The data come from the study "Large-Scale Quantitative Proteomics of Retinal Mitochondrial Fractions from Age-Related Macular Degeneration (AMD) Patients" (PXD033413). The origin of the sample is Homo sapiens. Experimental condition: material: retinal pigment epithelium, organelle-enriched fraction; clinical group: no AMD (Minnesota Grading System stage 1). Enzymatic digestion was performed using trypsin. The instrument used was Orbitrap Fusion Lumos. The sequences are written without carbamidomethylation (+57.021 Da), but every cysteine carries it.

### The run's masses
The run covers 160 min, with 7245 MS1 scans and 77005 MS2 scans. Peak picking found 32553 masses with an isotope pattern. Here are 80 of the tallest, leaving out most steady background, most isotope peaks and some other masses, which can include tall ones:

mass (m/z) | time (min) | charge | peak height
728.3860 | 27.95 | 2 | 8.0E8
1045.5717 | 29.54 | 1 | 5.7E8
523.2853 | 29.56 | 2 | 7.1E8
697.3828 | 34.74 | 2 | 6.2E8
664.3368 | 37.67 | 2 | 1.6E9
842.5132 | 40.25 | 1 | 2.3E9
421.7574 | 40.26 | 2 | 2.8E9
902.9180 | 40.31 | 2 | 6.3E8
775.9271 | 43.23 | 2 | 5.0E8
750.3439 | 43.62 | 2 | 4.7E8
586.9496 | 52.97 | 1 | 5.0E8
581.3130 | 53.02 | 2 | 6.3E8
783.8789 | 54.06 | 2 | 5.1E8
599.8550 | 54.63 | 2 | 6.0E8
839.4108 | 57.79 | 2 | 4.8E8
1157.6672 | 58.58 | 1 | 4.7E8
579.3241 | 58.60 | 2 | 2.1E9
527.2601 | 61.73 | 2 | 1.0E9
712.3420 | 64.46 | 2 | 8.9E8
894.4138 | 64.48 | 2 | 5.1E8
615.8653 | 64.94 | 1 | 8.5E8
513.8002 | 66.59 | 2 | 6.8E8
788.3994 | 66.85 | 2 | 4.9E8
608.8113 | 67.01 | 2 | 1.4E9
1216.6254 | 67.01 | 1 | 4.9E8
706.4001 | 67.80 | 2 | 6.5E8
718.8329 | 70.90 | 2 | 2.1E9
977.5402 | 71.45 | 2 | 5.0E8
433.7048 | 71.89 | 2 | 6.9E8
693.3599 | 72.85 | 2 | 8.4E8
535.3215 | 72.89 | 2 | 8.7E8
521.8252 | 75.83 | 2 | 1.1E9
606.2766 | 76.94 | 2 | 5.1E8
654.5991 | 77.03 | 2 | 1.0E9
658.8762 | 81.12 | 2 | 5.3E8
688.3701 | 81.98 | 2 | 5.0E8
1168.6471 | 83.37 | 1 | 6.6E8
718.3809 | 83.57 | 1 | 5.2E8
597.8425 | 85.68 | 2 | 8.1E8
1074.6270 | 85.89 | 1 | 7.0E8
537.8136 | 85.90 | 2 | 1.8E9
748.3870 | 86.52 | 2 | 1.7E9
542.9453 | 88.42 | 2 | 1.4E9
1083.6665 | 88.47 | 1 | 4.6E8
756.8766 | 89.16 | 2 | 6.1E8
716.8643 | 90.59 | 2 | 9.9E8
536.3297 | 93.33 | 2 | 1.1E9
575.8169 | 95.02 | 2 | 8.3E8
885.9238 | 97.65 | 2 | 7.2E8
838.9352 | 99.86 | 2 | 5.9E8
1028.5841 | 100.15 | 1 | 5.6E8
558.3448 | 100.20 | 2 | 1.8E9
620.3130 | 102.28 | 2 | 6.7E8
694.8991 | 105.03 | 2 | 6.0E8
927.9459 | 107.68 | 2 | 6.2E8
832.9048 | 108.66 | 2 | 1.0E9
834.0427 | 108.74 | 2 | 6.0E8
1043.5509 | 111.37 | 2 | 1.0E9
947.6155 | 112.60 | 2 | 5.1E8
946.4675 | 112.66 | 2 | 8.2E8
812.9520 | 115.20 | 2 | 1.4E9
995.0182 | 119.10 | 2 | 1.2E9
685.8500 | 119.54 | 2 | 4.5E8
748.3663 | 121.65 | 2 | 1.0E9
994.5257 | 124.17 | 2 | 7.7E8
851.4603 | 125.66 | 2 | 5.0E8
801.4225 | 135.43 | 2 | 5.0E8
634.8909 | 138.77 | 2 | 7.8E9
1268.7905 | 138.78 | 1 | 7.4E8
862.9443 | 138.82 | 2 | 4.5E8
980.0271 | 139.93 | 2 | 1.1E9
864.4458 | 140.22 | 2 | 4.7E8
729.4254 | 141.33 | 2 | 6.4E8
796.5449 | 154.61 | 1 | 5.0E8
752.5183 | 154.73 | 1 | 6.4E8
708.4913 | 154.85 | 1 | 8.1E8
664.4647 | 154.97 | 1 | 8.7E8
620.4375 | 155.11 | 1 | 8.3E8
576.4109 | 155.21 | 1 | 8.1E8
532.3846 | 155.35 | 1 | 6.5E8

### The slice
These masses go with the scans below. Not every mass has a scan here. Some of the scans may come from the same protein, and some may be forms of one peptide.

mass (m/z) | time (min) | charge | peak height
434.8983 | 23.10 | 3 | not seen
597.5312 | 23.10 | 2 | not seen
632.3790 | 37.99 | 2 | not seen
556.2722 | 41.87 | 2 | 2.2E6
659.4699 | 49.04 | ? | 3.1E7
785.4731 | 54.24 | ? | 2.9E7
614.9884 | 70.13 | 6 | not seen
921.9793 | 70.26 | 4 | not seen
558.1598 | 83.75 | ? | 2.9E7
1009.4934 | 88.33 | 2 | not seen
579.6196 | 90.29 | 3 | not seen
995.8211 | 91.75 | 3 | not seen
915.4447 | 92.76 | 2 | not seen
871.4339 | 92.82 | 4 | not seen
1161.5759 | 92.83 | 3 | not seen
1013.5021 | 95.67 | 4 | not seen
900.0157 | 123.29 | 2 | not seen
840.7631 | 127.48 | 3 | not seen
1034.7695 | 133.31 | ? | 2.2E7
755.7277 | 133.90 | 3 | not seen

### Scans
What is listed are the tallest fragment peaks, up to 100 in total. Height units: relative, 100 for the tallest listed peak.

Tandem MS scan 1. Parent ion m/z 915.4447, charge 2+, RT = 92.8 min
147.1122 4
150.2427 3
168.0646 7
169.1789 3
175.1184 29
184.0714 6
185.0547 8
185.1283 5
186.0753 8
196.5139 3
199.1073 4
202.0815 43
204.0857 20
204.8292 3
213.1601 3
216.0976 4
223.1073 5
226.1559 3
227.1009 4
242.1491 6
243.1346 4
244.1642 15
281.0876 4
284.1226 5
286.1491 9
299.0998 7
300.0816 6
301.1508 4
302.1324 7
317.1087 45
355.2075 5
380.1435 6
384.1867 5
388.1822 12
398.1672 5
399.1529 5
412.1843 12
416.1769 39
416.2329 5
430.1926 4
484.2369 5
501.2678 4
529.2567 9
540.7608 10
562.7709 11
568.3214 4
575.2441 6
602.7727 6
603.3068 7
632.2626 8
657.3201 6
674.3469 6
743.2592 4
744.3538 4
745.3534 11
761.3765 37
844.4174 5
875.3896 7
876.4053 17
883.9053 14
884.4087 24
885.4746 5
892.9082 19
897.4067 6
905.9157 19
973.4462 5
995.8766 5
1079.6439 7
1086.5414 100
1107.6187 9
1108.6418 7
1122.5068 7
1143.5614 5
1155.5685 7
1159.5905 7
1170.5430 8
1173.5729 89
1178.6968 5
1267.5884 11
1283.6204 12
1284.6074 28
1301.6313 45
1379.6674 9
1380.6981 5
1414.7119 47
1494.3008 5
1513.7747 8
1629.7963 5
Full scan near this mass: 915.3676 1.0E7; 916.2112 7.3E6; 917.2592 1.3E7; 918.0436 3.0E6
What each peak is:
603.31,y(5)
674.35,y(6) +A
761.38,y(7) +S
876.41,y(8) +D
1086.54,y(10) +PL
1173.57,y(11) +S
1301.63,y(12) +Q
1414.71,y(13) +L
1513.77,y(14) +V
202.08,b(2) +NS
317.11,b(3) +D
416.18,b(4) +V
529.26,b(5) +L
657.32,b(6) +Q
744.35,b(7) +S
243.13,y(2)-H2O
430.19,y(8)-NH3^2+
1155.57,y(11)-H2O
1283.62,y(12)-H2O
1284.61,y(12)-NH3
184.07,b(2)-H2O
185.05,b(2)-NH3
299.10,b(3)-H2O
300.08,b(3)-NH3
398.17,b(4)-H2O
399.15,b(4)-NH3
388.18,a(4)
501.27,a(5)
213.16,int(VL)
216.10,int(QS)
242.15,int(LQ)
284.12,int(SDV-H2O)
302.13,int(SDV)
484.24,int(PLDSA)
Peptide: NSDVLQSPLDSAARDEL
Probability: 99%
Competing matches: none found

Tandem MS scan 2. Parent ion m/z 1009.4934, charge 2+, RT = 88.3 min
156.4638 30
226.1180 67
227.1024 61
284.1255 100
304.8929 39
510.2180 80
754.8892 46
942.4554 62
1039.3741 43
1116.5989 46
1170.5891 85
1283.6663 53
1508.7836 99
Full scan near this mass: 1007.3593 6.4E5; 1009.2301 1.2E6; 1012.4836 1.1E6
What each peak is:
942.46,y(7)
1170.59,y(9) +LD
1283.67,y(10) +I
1508.78,y(12) +PQ
754.89,y(12)^2+
284.13,b(3) +PGE
510.22,b(5) +PE
226.12,int(PQ)
227.10,int(EP)
Peptide: PGEPEPQILDFQTQQYK
Probability: 90%
Competing matches: none found

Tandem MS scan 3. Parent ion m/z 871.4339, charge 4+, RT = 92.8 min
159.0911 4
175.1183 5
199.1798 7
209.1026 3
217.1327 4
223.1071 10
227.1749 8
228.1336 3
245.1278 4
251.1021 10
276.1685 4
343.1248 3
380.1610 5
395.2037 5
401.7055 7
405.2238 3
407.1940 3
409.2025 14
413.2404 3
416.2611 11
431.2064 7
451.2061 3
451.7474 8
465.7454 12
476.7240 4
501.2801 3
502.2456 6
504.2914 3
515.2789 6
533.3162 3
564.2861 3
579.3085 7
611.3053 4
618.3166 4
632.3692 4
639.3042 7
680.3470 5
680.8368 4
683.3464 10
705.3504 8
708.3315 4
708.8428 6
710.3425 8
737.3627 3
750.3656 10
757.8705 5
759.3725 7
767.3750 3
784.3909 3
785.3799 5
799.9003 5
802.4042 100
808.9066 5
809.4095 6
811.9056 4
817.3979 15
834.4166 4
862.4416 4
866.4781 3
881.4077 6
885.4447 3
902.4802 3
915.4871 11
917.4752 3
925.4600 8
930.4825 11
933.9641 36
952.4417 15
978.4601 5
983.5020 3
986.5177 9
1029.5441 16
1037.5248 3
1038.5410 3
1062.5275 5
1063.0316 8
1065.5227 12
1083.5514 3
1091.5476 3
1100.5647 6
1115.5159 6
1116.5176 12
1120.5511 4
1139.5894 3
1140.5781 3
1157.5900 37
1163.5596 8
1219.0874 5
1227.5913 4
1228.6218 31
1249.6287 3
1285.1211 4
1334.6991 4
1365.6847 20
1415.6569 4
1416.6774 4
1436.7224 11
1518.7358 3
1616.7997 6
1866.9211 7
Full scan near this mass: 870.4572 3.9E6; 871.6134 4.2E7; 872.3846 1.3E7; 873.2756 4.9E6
What each peak is:
175.12,y(1) +R
416.26,y(3) +QI
618.32,y(5) +SD
705.35,y(6) +S
802.40,y(7) +P
401.71,y(7)^2+
915.49,y(8) +I
986.52,y(9) +A
1100.56,y(10) +N
1228.62,y(12) +AG
1365.68,y(13) +H
683.35,y(13)^2+
1436.72,y(14) +A
811.91,y(15)^2+ +W
885.44,y(16)^2+ +F
1866.92,y(17) +P
933.96,y(17)^2+
983.50,y(18)^2+ +V
1062.53,y(20)^2+ +GT
1227.59,y(23)^2+ +QSD
251.10,b(2) +YS
817.40,b(7)
409.20,b(7)^2+
930.48,b(8) +L
465.75,b(8)^2+
1029.54,b(9) +V
515.28,b(9)^2+
579.31,b(10)^2+ +Q
1416.68,b(13) +SDG
708.84,b(13)^2+
759.37,b(14)^2+ +T
1616.80,b(15) +V
808.91,b(15)^2+
784.39,y(7)-H2O
785.38,y(7)-NH3
1083.55,y(10)-NH3
925.46,y(17)-NH3^2+
1219.09,y(23)-NH3^2+
380.16,b(3)-H2O
1139.59,b(10)-H2O
1140.58,b(10)-NH3
750.37,b(14)-H2O^2+
799.90,b(15)-H2O^2+
223.11,a(2)
209.10,int(AH)
217.13,int(PF-CO)
228.13,int(VQ)
245.13,int(PF)
276.17,int(FK)
405.22,int(GPHL)
431.21,int(PFW)
502.25,int(PFWA)
639.30,int(PFWAH)
710.34,int(PFWAHA)
159.09,imm W
809.41,b(15)^2+ isotope
1063.03,y(20)^2+ isotope
Peptide: YSFKGPHLVQSDGTVPFWAHAGNAIPSSDQIR
Probability: 99%
Competing matches: none found

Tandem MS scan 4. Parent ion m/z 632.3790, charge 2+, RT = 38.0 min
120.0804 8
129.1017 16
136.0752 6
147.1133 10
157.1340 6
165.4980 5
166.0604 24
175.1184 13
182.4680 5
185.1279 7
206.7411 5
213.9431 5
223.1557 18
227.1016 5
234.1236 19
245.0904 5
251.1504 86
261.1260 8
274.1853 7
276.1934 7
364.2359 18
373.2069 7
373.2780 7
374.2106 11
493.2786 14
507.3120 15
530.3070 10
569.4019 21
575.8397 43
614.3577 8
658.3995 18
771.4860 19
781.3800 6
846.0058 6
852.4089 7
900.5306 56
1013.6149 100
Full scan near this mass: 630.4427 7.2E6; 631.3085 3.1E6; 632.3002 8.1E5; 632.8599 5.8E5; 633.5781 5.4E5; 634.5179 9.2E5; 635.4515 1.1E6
What each peak is:
175.12,y(1) +R
530.31,y(4) +QLN
658.40,y(5) +K
771.49,y(6) +I
900.53,y(7) +E
1013.61,y(8) +L
507.31,y(8)^2+
575.84,y(9)^2+ +H
251.15,b(2) +IH
364.24,b(3) +L
493.28,b(4) +E
223.16,a(2)
Peptide: IHLEIKQLNR
Probability: 99%
Competing matches: none found

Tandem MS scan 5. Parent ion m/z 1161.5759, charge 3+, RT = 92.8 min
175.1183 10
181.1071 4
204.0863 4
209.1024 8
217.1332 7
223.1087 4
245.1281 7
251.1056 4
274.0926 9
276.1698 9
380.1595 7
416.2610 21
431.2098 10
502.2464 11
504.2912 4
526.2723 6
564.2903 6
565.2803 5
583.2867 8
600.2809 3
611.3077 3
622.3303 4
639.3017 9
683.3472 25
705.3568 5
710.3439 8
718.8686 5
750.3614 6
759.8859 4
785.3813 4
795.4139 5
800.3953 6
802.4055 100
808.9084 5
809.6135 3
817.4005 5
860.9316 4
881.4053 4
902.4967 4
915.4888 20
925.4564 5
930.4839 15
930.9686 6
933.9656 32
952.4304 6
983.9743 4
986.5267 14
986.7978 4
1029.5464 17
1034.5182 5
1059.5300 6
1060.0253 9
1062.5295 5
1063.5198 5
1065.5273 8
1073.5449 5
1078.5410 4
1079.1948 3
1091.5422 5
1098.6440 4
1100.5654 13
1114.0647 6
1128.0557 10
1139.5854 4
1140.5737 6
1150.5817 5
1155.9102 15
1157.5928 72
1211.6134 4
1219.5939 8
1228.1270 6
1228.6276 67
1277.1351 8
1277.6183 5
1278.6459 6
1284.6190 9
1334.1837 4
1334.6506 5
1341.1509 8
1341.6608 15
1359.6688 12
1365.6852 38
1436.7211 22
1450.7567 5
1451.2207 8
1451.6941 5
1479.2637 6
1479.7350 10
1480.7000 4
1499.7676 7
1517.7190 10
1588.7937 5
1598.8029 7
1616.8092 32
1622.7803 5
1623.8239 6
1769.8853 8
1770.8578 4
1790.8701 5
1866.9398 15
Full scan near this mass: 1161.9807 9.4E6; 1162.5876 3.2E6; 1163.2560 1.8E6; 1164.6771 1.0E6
The same neutral mass as scan 3, in a different charge state and at about the same time. Shared peaks include that scan's y(10), y(12), y(13), y(13)^2+, y(14), y(17), y(17)^2+ and y(20)^2+.
What each peak is:
175.12,y(1) +R
416.26,y(3) +QI
705.36,y(6) +SSD
802.41,y(7) +P
915.49,y(8) +I
986.53,y(9) +A
1100.57,y(10) +N
1228.63,y(12) +AG
1365.69,y(13) +H
683.35,y(13)^2+
1436.72,y(14) +A
718.87,y(14)^2+
1622.78,y(15) +W
1769.89,y(16) +F
1866.94,y(17) +P
933.97,y(17)^2+
1062.53,y(20)^2+ +GTV
1277.14,y(24)^2+
1479.26,y(28)^2+
251.11,b(2) +YS
526.27,b(4) +FK
583.29,b(5) +G
817.40,b(7) +PH
930.48,b(8) +L
1029.55,b(9) +V
1157.59,b(10) +Q
1359.67,b(12) +SD
1517.72,b(14) +GT
1616.81,b(15) +V
808.91,b(15)^2+
930.97,b(17)^2+ +PF
1059.53,b(19)^2+ +WA
1128.06,b(20)^2+ +H
1284.62,b(24)^2+
1341.15,b(25)^2+ +I
785.38,y(7)-NH3
1211.61,y(12)-NH3
710.34,y(14)-NH3^2+
925.46,y(17)-NH3^2+
380.16,b(3)-H2O
565.28,b(5)-H2O
1139.59,b(10)-H2O
1140.57,b(10)-NH3
1341.66,b(12)-H2O
750.36,b(14)-H2O^2+
1598.80,b(15)-H2O
800.40,b(15)-NH3^2+
223.11,a(2)
1155.91,precursor-NH3^3+
181.11,int(AH-CO)
209.10,int(AH)
217.13,int(PF-CO)
245.13,int(PF)
276.17,int(FK)
431.21,int(PFW)
502.25,int(PFWA)
639.30,int(PFWAH)
1060.03,b(19)^2+ isotope
Peptide: YSFKGPHLVQSDGTVPFWAHAGNAIPSSDQIR
Probability: 99%
Competing matches: none found

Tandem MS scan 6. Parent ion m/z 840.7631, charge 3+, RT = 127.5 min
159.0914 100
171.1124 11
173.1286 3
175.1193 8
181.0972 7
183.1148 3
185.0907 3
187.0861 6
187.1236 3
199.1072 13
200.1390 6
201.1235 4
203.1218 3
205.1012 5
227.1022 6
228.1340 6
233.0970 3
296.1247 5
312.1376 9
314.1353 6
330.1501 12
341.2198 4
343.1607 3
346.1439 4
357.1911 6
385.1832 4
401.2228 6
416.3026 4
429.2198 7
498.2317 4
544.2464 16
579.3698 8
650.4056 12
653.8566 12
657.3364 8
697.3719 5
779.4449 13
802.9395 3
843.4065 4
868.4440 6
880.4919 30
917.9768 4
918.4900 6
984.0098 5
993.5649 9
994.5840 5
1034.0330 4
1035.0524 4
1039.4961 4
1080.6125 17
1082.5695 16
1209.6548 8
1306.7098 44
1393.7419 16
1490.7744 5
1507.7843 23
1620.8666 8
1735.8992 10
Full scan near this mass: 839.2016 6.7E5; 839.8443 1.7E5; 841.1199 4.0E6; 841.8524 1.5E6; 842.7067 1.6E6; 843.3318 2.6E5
What each peak is:
175.12,y(1) +R
416.30,y(3) +KL
579.37,y(4) +Y
650.41,y(5) +A
779.44,y(6) +E
880.49,y(7) +T
993.56,y(8) +L
1080.61,y(9) +S
1209.65,y(10) +E
1306.71,y(11) +P
653.86,y(11)^2+
1393.74,y(12) +S
697.37,y(12)^2+
1507.78,y(13) +N
1620.87,y(14) +I
1735.90,y(15) +D
868.44,y(15)^2+
917.98,y(16)^2+ +V
1034.03,y(18)^2+ +TM
1082.57,y(19)^2+ +P
171.11,b(2) +AV
357.19,b(3) +W
200.14,y(3)-NH3^2+
1490.77,y(13)-NH3
173.13,int(SL-CO)
181.10,int(PT-H2O)
183.11,int(SL-H2O)
199.11,int(PT)
201.12,int(SL)
205.10,int(TM-CO)
227.10,int(PE)
228.13,int(IN)
233.10,int(TM)
296.12,int(SPE-H2O)
312.14,int(PTM-H2O)
314.14,int(SPE)
330.15,int(PTM)
343.16,int(DIN)
346.14,int(MVD)
429.22,int(PTMV)
544.25,int(PTMVD)
159.09,imm W
Peptide: AVWPTMVDINSPESLTEAYKLR
Probability: 99%
Competing matches: none found

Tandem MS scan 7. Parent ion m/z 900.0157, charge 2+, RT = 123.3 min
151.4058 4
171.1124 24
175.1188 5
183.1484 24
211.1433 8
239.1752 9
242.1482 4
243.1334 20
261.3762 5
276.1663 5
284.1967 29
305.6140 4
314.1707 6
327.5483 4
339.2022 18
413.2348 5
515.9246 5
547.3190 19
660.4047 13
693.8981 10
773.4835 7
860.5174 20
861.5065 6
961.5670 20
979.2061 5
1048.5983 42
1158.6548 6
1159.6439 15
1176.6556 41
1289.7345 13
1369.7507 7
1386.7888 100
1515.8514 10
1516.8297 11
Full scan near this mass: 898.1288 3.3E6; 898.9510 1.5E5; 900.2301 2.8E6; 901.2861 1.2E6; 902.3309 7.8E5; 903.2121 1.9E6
What each peak is:
175.12,y(1) +R
276.17,y(2) +T
547.32,y(5) +GTL
660.40,y(6) +I
773.48,y(7) +L
860.52,y(8) +S
961.57,y(9) +T
1048.60,y(10) +S
1176.66,y(11) +Q
1289.73,y(12) +I
1386.79,y(13) +P
693.90,y(13)^2+
171.11,b(2) +AV
284.20,b(3) +L
413.23,b(4) +E
1158.65,y(11)-H2O
183.15,int(PI-CO)
211.14,int(PI)
242.15,int(IQ)
243.13,int(LE)
339.20,int(PIQ)
Peptide: AVLEPIQSTSLIGTLTR
Probability: 99%
Competing matches: none found

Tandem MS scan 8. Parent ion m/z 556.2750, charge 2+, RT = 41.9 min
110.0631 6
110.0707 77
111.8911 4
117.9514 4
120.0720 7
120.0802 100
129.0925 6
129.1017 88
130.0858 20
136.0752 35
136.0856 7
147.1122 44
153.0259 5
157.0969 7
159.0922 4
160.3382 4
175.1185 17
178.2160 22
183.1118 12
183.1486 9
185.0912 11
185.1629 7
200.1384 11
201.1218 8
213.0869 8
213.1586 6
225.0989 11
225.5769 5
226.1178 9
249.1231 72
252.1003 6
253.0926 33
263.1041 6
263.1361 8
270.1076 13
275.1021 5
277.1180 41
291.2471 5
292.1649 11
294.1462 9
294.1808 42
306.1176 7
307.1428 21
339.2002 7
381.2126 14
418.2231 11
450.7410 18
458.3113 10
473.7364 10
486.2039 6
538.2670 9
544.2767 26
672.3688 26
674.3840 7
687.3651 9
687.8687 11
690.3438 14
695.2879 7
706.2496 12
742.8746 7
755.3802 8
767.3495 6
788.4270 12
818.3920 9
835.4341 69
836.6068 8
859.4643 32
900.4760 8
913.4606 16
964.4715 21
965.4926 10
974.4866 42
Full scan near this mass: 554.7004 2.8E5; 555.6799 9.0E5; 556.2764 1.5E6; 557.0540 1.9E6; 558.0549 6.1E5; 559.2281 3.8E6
What each peak is:
147.11,y(1) +K
294.18,y(2) +F
381.21,y(3) +S
544.28,y(4) +Y
672.37,y(5) +K
835.43,y(6) +Y
418.22,y(6)^2+
964.47,y(7) +E
277.12,b(2) +FE
129.10,y(1)-H2O
130.09,y(1)-NH3
473.74,y(7)-H2O^2+
249.12,a(2)
292.16,int(YK)
120.08,imm F
136.08,imm Y
Peptide: FEYKYSFK
Probability: 99%
Competing matches: none found

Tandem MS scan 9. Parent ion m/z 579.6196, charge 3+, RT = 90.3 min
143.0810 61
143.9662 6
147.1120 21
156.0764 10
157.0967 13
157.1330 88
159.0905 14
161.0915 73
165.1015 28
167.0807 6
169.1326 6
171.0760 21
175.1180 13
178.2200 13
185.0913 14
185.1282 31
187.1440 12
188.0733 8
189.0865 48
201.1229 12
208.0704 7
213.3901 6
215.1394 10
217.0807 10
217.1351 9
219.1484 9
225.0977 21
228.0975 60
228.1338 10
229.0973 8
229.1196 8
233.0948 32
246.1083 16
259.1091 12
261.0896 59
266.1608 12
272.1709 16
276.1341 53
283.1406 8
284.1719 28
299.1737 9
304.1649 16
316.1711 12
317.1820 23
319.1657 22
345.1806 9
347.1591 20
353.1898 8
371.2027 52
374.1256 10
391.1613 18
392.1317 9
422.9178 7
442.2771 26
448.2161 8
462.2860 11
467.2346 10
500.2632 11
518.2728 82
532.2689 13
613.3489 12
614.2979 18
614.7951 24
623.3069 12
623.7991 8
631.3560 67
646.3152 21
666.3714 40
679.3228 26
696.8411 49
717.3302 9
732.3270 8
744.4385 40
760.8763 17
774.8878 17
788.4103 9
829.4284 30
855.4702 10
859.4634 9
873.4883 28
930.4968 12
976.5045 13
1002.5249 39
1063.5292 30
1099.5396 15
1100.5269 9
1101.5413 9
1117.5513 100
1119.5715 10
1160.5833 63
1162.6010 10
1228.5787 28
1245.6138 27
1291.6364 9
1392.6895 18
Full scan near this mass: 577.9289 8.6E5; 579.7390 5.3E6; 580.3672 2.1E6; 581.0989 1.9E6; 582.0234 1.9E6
What each peak is:
147.11,y(1) +K
284.17,y(2) +H
371.20,y(3) +S
518.27,y(4) +F
631.36,y(5) +L
744.44,y(6) +L
873.49,y(7) +E
1002.52,y(8) +E
1117.55,y(9) +D
1245.61,y(10) +Q
623.31,y(10)^2+
1392.69,y(11) +F
696.84,y(11)^2+
774.89,y(13)^2+ +GV
189.09,b(2) +ST
246.11,b(3) +G
345.18,b(4) +V
266.16,y(2)-H2O
353.19,y(3)-H2O
500.26,y(4)-H2O
613.35,y(5)-H2O
855.47,y(7)-H2O
1099.54,y(9)-H2O
1100.53,y(9)-NH3
1228.58,y(10)-NH3
614.30,y(10)-H2O^2+
614.80,y(10)-NH3^2+
171.08,b(2)-H2O
228.10,b(3)-H2O
161.09,a(2)
317.18,a(4)
157.10,int(GV)
225.10,int(SH)
276.13,int(FQ)
304.16,int(GVF)
391.16,int(FQD)
Peptide: STGVFQDEELLFSHK
Probability: 99%
Competing matches: none found

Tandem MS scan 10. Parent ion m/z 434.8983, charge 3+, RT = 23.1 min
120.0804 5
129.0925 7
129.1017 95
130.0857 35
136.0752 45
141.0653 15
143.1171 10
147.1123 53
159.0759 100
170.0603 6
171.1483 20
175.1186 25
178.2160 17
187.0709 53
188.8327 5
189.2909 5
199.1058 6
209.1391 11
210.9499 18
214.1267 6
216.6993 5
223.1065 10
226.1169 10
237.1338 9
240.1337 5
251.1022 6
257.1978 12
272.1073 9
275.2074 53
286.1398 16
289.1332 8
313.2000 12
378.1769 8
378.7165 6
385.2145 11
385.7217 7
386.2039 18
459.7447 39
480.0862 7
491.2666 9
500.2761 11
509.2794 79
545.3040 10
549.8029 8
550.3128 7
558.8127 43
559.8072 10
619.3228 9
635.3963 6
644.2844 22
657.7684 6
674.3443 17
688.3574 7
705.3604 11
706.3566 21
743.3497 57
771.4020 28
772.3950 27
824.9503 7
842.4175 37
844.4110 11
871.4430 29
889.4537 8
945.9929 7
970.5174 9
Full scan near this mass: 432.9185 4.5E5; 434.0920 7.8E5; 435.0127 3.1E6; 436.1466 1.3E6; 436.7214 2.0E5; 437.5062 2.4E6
What each peak is:
147.11,y(1) +K
275.21,y(2) +K
705.36,y(6)
459.74,y(8)^2+ +GR
509.28,y(9)^2+ +V
558.81,y(10)^2+ +V
187.07,b(2) +DA
286.14,b(3) +V
129.10,y(1)-H2O
130.09,y(1)-NH3
257.20,y(2)-H2O
500.28,y(9)-H2O^2+
549.80,y(10)-H2O^2+
159.08,a(2)
313.20,int(VGR)
Peptide: DAVVGRPSMDKK
Probability: 99%
Competing matches: none found

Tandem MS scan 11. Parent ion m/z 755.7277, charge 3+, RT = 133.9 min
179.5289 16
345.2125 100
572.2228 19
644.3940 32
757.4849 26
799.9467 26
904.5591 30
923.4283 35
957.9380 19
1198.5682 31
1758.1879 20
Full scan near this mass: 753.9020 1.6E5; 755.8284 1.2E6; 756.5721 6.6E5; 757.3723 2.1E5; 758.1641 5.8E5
What each peak is:
345.21,y(3) +PTK
644.39,y(6) +TVV
757.48,y(7) +I
904.56,y(8) +F
923.43,b(8)
1198.57,b(10) +FQ
Peptide: IAIDHNQMFQYFITVVPTK
Probability: 90%
Competing matches: none found

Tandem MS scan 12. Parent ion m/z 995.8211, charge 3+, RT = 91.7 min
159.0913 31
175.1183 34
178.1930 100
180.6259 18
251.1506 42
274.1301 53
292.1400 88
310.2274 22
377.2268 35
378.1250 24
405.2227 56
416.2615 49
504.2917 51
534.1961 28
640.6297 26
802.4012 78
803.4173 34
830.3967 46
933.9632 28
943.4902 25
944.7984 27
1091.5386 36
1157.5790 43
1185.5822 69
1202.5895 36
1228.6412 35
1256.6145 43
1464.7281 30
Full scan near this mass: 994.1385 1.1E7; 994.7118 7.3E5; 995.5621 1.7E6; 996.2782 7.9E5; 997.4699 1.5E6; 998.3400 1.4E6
What each peak is:
175.12,y(1) +R
416.26,y(3) +QI
830.40,y(7)
943.49,y(8) +I
1185.58,y(11) +GNA
1256.61,y(12) +A
1464.73,y(14) +AH
292.14,b(3) +GPH
405.22,b(4) +L
504.29,b(5) +V
1091.54,b(11)
274.13,b(3)-H2O
377.23,a(4)
251.15,int(HL)
159.09,imm W
Peptide: GPHLVQSDGTVPFWAHAGNAIPS[+27.9949]SDQIR
Probability: 20%
Competing matches: GPHLVQSDGTVPFWAHAGNAIPSS[+27.9949]DQIR (20%)
Too few site-determining ions to place the modification firmly.

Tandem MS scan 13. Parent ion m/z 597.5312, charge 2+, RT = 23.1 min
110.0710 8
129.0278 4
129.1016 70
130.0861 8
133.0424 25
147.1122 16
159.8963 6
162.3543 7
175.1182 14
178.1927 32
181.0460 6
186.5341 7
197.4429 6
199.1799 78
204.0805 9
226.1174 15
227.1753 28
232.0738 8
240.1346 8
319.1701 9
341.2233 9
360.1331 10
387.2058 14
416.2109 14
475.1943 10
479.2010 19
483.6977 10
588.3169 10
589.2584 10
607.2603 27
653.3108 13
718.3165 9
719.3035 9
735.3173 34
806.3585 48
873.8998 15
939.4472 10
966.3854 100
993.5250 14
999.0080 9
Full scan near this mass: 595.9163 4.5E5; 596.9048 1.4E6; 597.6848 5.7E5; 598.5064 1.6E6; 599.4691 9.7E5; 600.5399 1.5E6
What each peak is: -
Peptide: no peptide assigned

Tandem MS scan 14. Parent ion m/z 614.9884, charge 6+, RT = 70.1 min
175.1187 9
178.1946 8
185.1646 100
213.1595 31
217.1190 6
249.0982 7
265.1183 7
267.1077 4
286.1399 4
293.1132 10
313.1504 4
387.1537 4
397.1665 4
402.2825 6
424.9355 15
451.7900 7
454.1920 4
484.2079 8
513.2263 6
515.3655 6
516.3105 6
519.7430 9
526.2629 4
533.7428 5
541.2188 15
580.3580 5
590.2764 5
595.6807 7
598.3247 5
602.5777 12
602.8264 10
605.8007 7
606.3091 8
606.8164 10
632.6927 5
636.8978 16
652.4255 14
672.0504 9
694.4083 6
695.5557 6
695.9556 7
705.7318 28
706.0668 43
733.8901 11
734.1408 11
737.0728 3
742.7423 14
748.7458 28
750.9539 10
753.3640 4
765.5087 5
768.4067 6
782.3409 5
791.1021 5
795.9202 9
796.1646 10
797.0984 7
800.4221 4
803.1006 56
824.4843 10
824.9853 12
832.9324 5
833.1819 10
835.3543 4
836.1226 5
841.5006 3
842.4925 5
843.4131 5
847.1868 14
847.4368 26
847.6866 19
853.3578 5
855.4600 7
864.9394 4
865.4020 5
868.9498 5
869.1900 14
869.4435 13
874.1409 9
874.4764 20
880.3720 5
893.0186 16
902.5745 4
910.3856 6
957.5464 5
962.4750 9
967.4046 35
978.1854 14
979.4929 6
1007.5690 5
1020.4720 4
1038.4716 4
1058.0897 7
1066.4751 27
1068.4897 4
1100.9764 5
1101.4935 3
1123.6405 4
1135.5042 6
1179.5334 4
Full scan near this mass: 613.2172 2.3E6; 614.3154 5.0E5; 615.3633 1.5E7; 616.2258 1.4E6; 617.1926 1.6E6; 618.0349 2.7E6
What each peak is:
175.12,y(1) +R
402.28,y(3) +VK
515.37,y(4) +I
652.43,y(5) +H
765.51,y(6) +L
902.57,y(7) +H
451.79,y(7)^2+
516.31,y(8)^2+ +E
580.36,y(9)^2+ +K
636.90,y(10)^2+ +I
424.94,y(10)^3+
694.41,y(11)^2+ +D
750.95,y(12)^2+ +I
824.48,y(13)^2+ +F
893.02,y(14)^2+ +H
595.68,y(14)^3+
1007.57,y(16)^2+ +TQ
672.05,y(16)^3+
1058.09,y(17)^2+ +T
705.73,y(17)^3+
748.75,y(18)^3+ +E
803.10,y(19)^3+ +Y
836.12,y(20)^3+ +V
874.14,y(22)^3+ +GG
978.19,y(26)^3+
213.16,b(2) +LV
753.36,b(7)
590.28,b(13)^2+
185.16,a(2)
249.10,int(EH-H2O)
265.12,int(YE-CO)
267.11,int(EH)
293.11,int(YE)
313.15,int(PGSA)
397.17,int(MQH)
706.07,y(17)^3+ isotope
824.99,y(13)^2+ isotope
874.48,y(22)^3+ isotope
Peptide: LVSGMQHPGSAGGVYETTQHFIDIKEHLHIVKR
Probability: 99%
Competing matches: none found

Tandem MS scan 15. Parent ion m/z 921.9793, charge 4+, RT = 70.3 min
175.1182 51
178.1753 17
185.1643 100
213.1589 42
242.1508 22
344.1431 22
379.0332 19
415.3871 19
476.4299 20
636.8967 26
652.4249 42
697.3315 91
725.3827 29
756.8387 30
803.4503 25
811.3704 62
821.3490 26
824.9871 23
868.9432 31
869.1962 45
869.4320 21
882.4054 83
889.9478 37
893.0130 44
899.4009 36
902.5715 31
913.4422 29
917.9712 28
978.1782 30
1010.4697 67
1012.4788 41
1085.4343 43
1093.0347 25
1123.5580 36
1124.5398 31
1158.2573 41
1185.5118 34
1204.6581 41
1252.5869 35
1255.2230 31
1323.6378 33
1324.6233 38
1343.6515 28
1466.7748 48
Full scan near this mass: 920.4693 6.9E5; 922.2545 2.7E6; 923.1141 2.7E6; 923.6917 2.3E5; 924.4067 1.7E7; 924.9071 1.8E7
The same neutral mass as scan 14, in a different charge state and at about the same time. The peaks in common include scan 14's b(2), y(1), y(5), y(7), y(10)^2+, y(14)^2+ and y(26)^3+.
What each peak is:
175.12,y(1) +R
652.42,y(5)
902.57,y(7) +HL
636.90,y(10)^2+ +IKE
893.01,y(14)^2+
1466.77,y(26)^2+
978.18,y(26)^3+
1158.26,y(31)^3+
868.94,y(31)^4+
213.16,b(2) +LV
1010.47,b(20)-H2O^2+
185.16,a(2)
869.20,y(31)^4+ isotope
Peptide: LVSGMQHPGSAGGVYETTQHFIDIKEHLHIVKR
Probability: 60%
Competing matches: none found

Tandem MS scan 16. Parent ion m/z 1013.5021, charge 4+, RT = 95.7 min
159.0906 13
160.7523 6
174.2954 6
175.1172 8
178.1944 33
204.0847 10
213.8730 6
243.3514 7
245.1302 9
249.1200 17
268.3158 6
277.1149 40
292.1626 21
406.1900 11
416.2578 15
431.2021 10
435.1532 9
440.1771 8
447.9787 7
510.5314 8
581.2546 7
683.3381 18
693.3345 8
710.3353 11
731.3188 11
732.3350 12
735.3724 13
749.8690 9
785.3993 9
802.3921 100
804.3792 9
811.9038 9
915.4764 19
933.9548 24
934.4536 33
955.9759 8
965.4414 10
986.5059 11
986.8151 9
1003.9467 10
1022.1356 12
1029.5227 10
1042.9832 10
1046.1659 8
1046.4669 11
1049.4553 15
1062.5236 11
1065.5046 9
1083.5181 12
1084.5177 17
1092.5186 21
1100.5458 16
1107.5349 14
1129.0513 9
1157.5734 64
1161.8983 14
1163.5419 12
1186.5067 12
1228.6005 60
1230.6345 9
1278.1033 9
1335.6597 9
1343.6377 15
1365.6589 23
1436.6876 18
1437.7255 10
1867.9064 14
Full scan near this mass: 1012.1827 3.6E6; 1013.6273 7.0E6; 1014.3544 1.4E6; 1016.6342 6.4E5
What each peak is:
175.12,y(1) +R
416.26,y(3) +QI
802.39,y(7)
915.48,y(8) +I
986.51,y(9) +A
1100.55,y(10) +N
1157.57,y(11) +G
1228.60,y(12) +A
1365.66,y(13) +H
683.34,y(13)^2+
1436.69,y(14) +A
811.90,y(15)^2+ +W
933.95,y(17)^2+ +PF
1062.52,y(20)^2+ +GTV
1163.54,y(22)^2+ +SD
277.11,b(2) +FE
440.18,b(3) +Y
731.32,b(5) +KY
965.44,b(7) +SF
1042.98,b(18)^2+
1092.52,b(19)^2+ +V
1022.14,b(27)^3+
1083.52,b(29)^3+ +AI
710.34,y(14)-NH3^2+
249.12,a(2)
431.20,int(PFW)
159.09,imm W
934.45,y(17)^2+ isotope
Peptide: FEYKYSFKGPHLVQSDGTVPFWAHAGNAIPSSDQIR as its M+1 isotope
Probability: 90%
Competing matches: none found

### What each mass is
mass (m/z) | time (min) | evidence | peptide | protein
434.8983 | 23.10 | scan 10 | DAVVGRPSMDKK | ATL3
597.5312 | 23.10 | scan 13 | unassigned | -
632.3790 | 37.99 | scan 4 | IHLEIKQLNR | LMAN1
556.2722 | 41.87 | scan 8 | FEYKYSFK | LMAN1
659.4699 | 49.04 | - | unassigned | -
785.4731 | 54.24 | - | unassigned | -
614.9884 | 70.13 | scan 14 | LVSGMQHPGSAGGVYETTQHFIDIKEHLHIVKR | LMAN1
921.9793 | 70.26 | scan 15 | LVSGMQHPGSAGGVYETTQHFIDIKEHLHIVKR (uncertain) | LMAN1, if the peptide is right
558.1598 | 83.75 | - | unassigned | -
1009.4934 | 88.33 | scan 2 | PGEPEPQILDFQTQQYK | ACOX1
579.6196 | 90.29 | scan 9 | STGVFQDEELLFSHK | WASHC2A (or a close relative)
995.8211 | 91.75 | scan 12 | GPHLVQSDGTVPFWAHAGNAIPS[+27.9949]SDQIR (only a guess) | LMAN1, if the peptide is right
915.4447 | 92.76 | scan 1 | NSDVLQSPLDSAARDEL | COLGALT1
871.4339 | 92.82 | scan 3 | YSFKGPHLVQSDGTVPFWAHAGNAIPSSDQIR | LMAN1
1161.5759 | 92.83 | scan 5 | YSFKGPHLVQSDGTVPFWAHAGNAIPSSDQIR | LMAN1
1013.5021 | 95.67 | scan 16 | FEYKYSFKGPHLVQSDGTVPFWAHAGNAIPSSDQIR as its M+1 isotope | LMAN1
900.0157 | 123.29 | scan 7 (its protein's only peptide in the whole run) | AVLEPIQSTSLIGTLTR | PPP1R21 (rests on one peptide)
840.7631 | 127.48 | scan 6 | AVWPTMVDINSPESLTEAYKLR | ACOX1
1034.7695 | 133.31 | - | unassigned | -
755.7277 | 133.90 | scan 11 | IAIDHNQMFQYFITVVPTK | ERGIC2

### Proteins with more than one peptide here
- Scans 2 and 6: 2 peptides of Peroxisomal acyl-coenzyme A oxidase 1 (ACOX1, Q15067). These scans cover residues 314-330 and 469-490 of its 660 residues.
- Scans 3, 4, 5, 8, 14 and 16: 5 peptides of Protein ERGIC-53 (LMAN1, P49257). These scans cover residues 46-81, 341-350 and 416-448 of its 510 residues. Scans 12 and 15 may belong here too.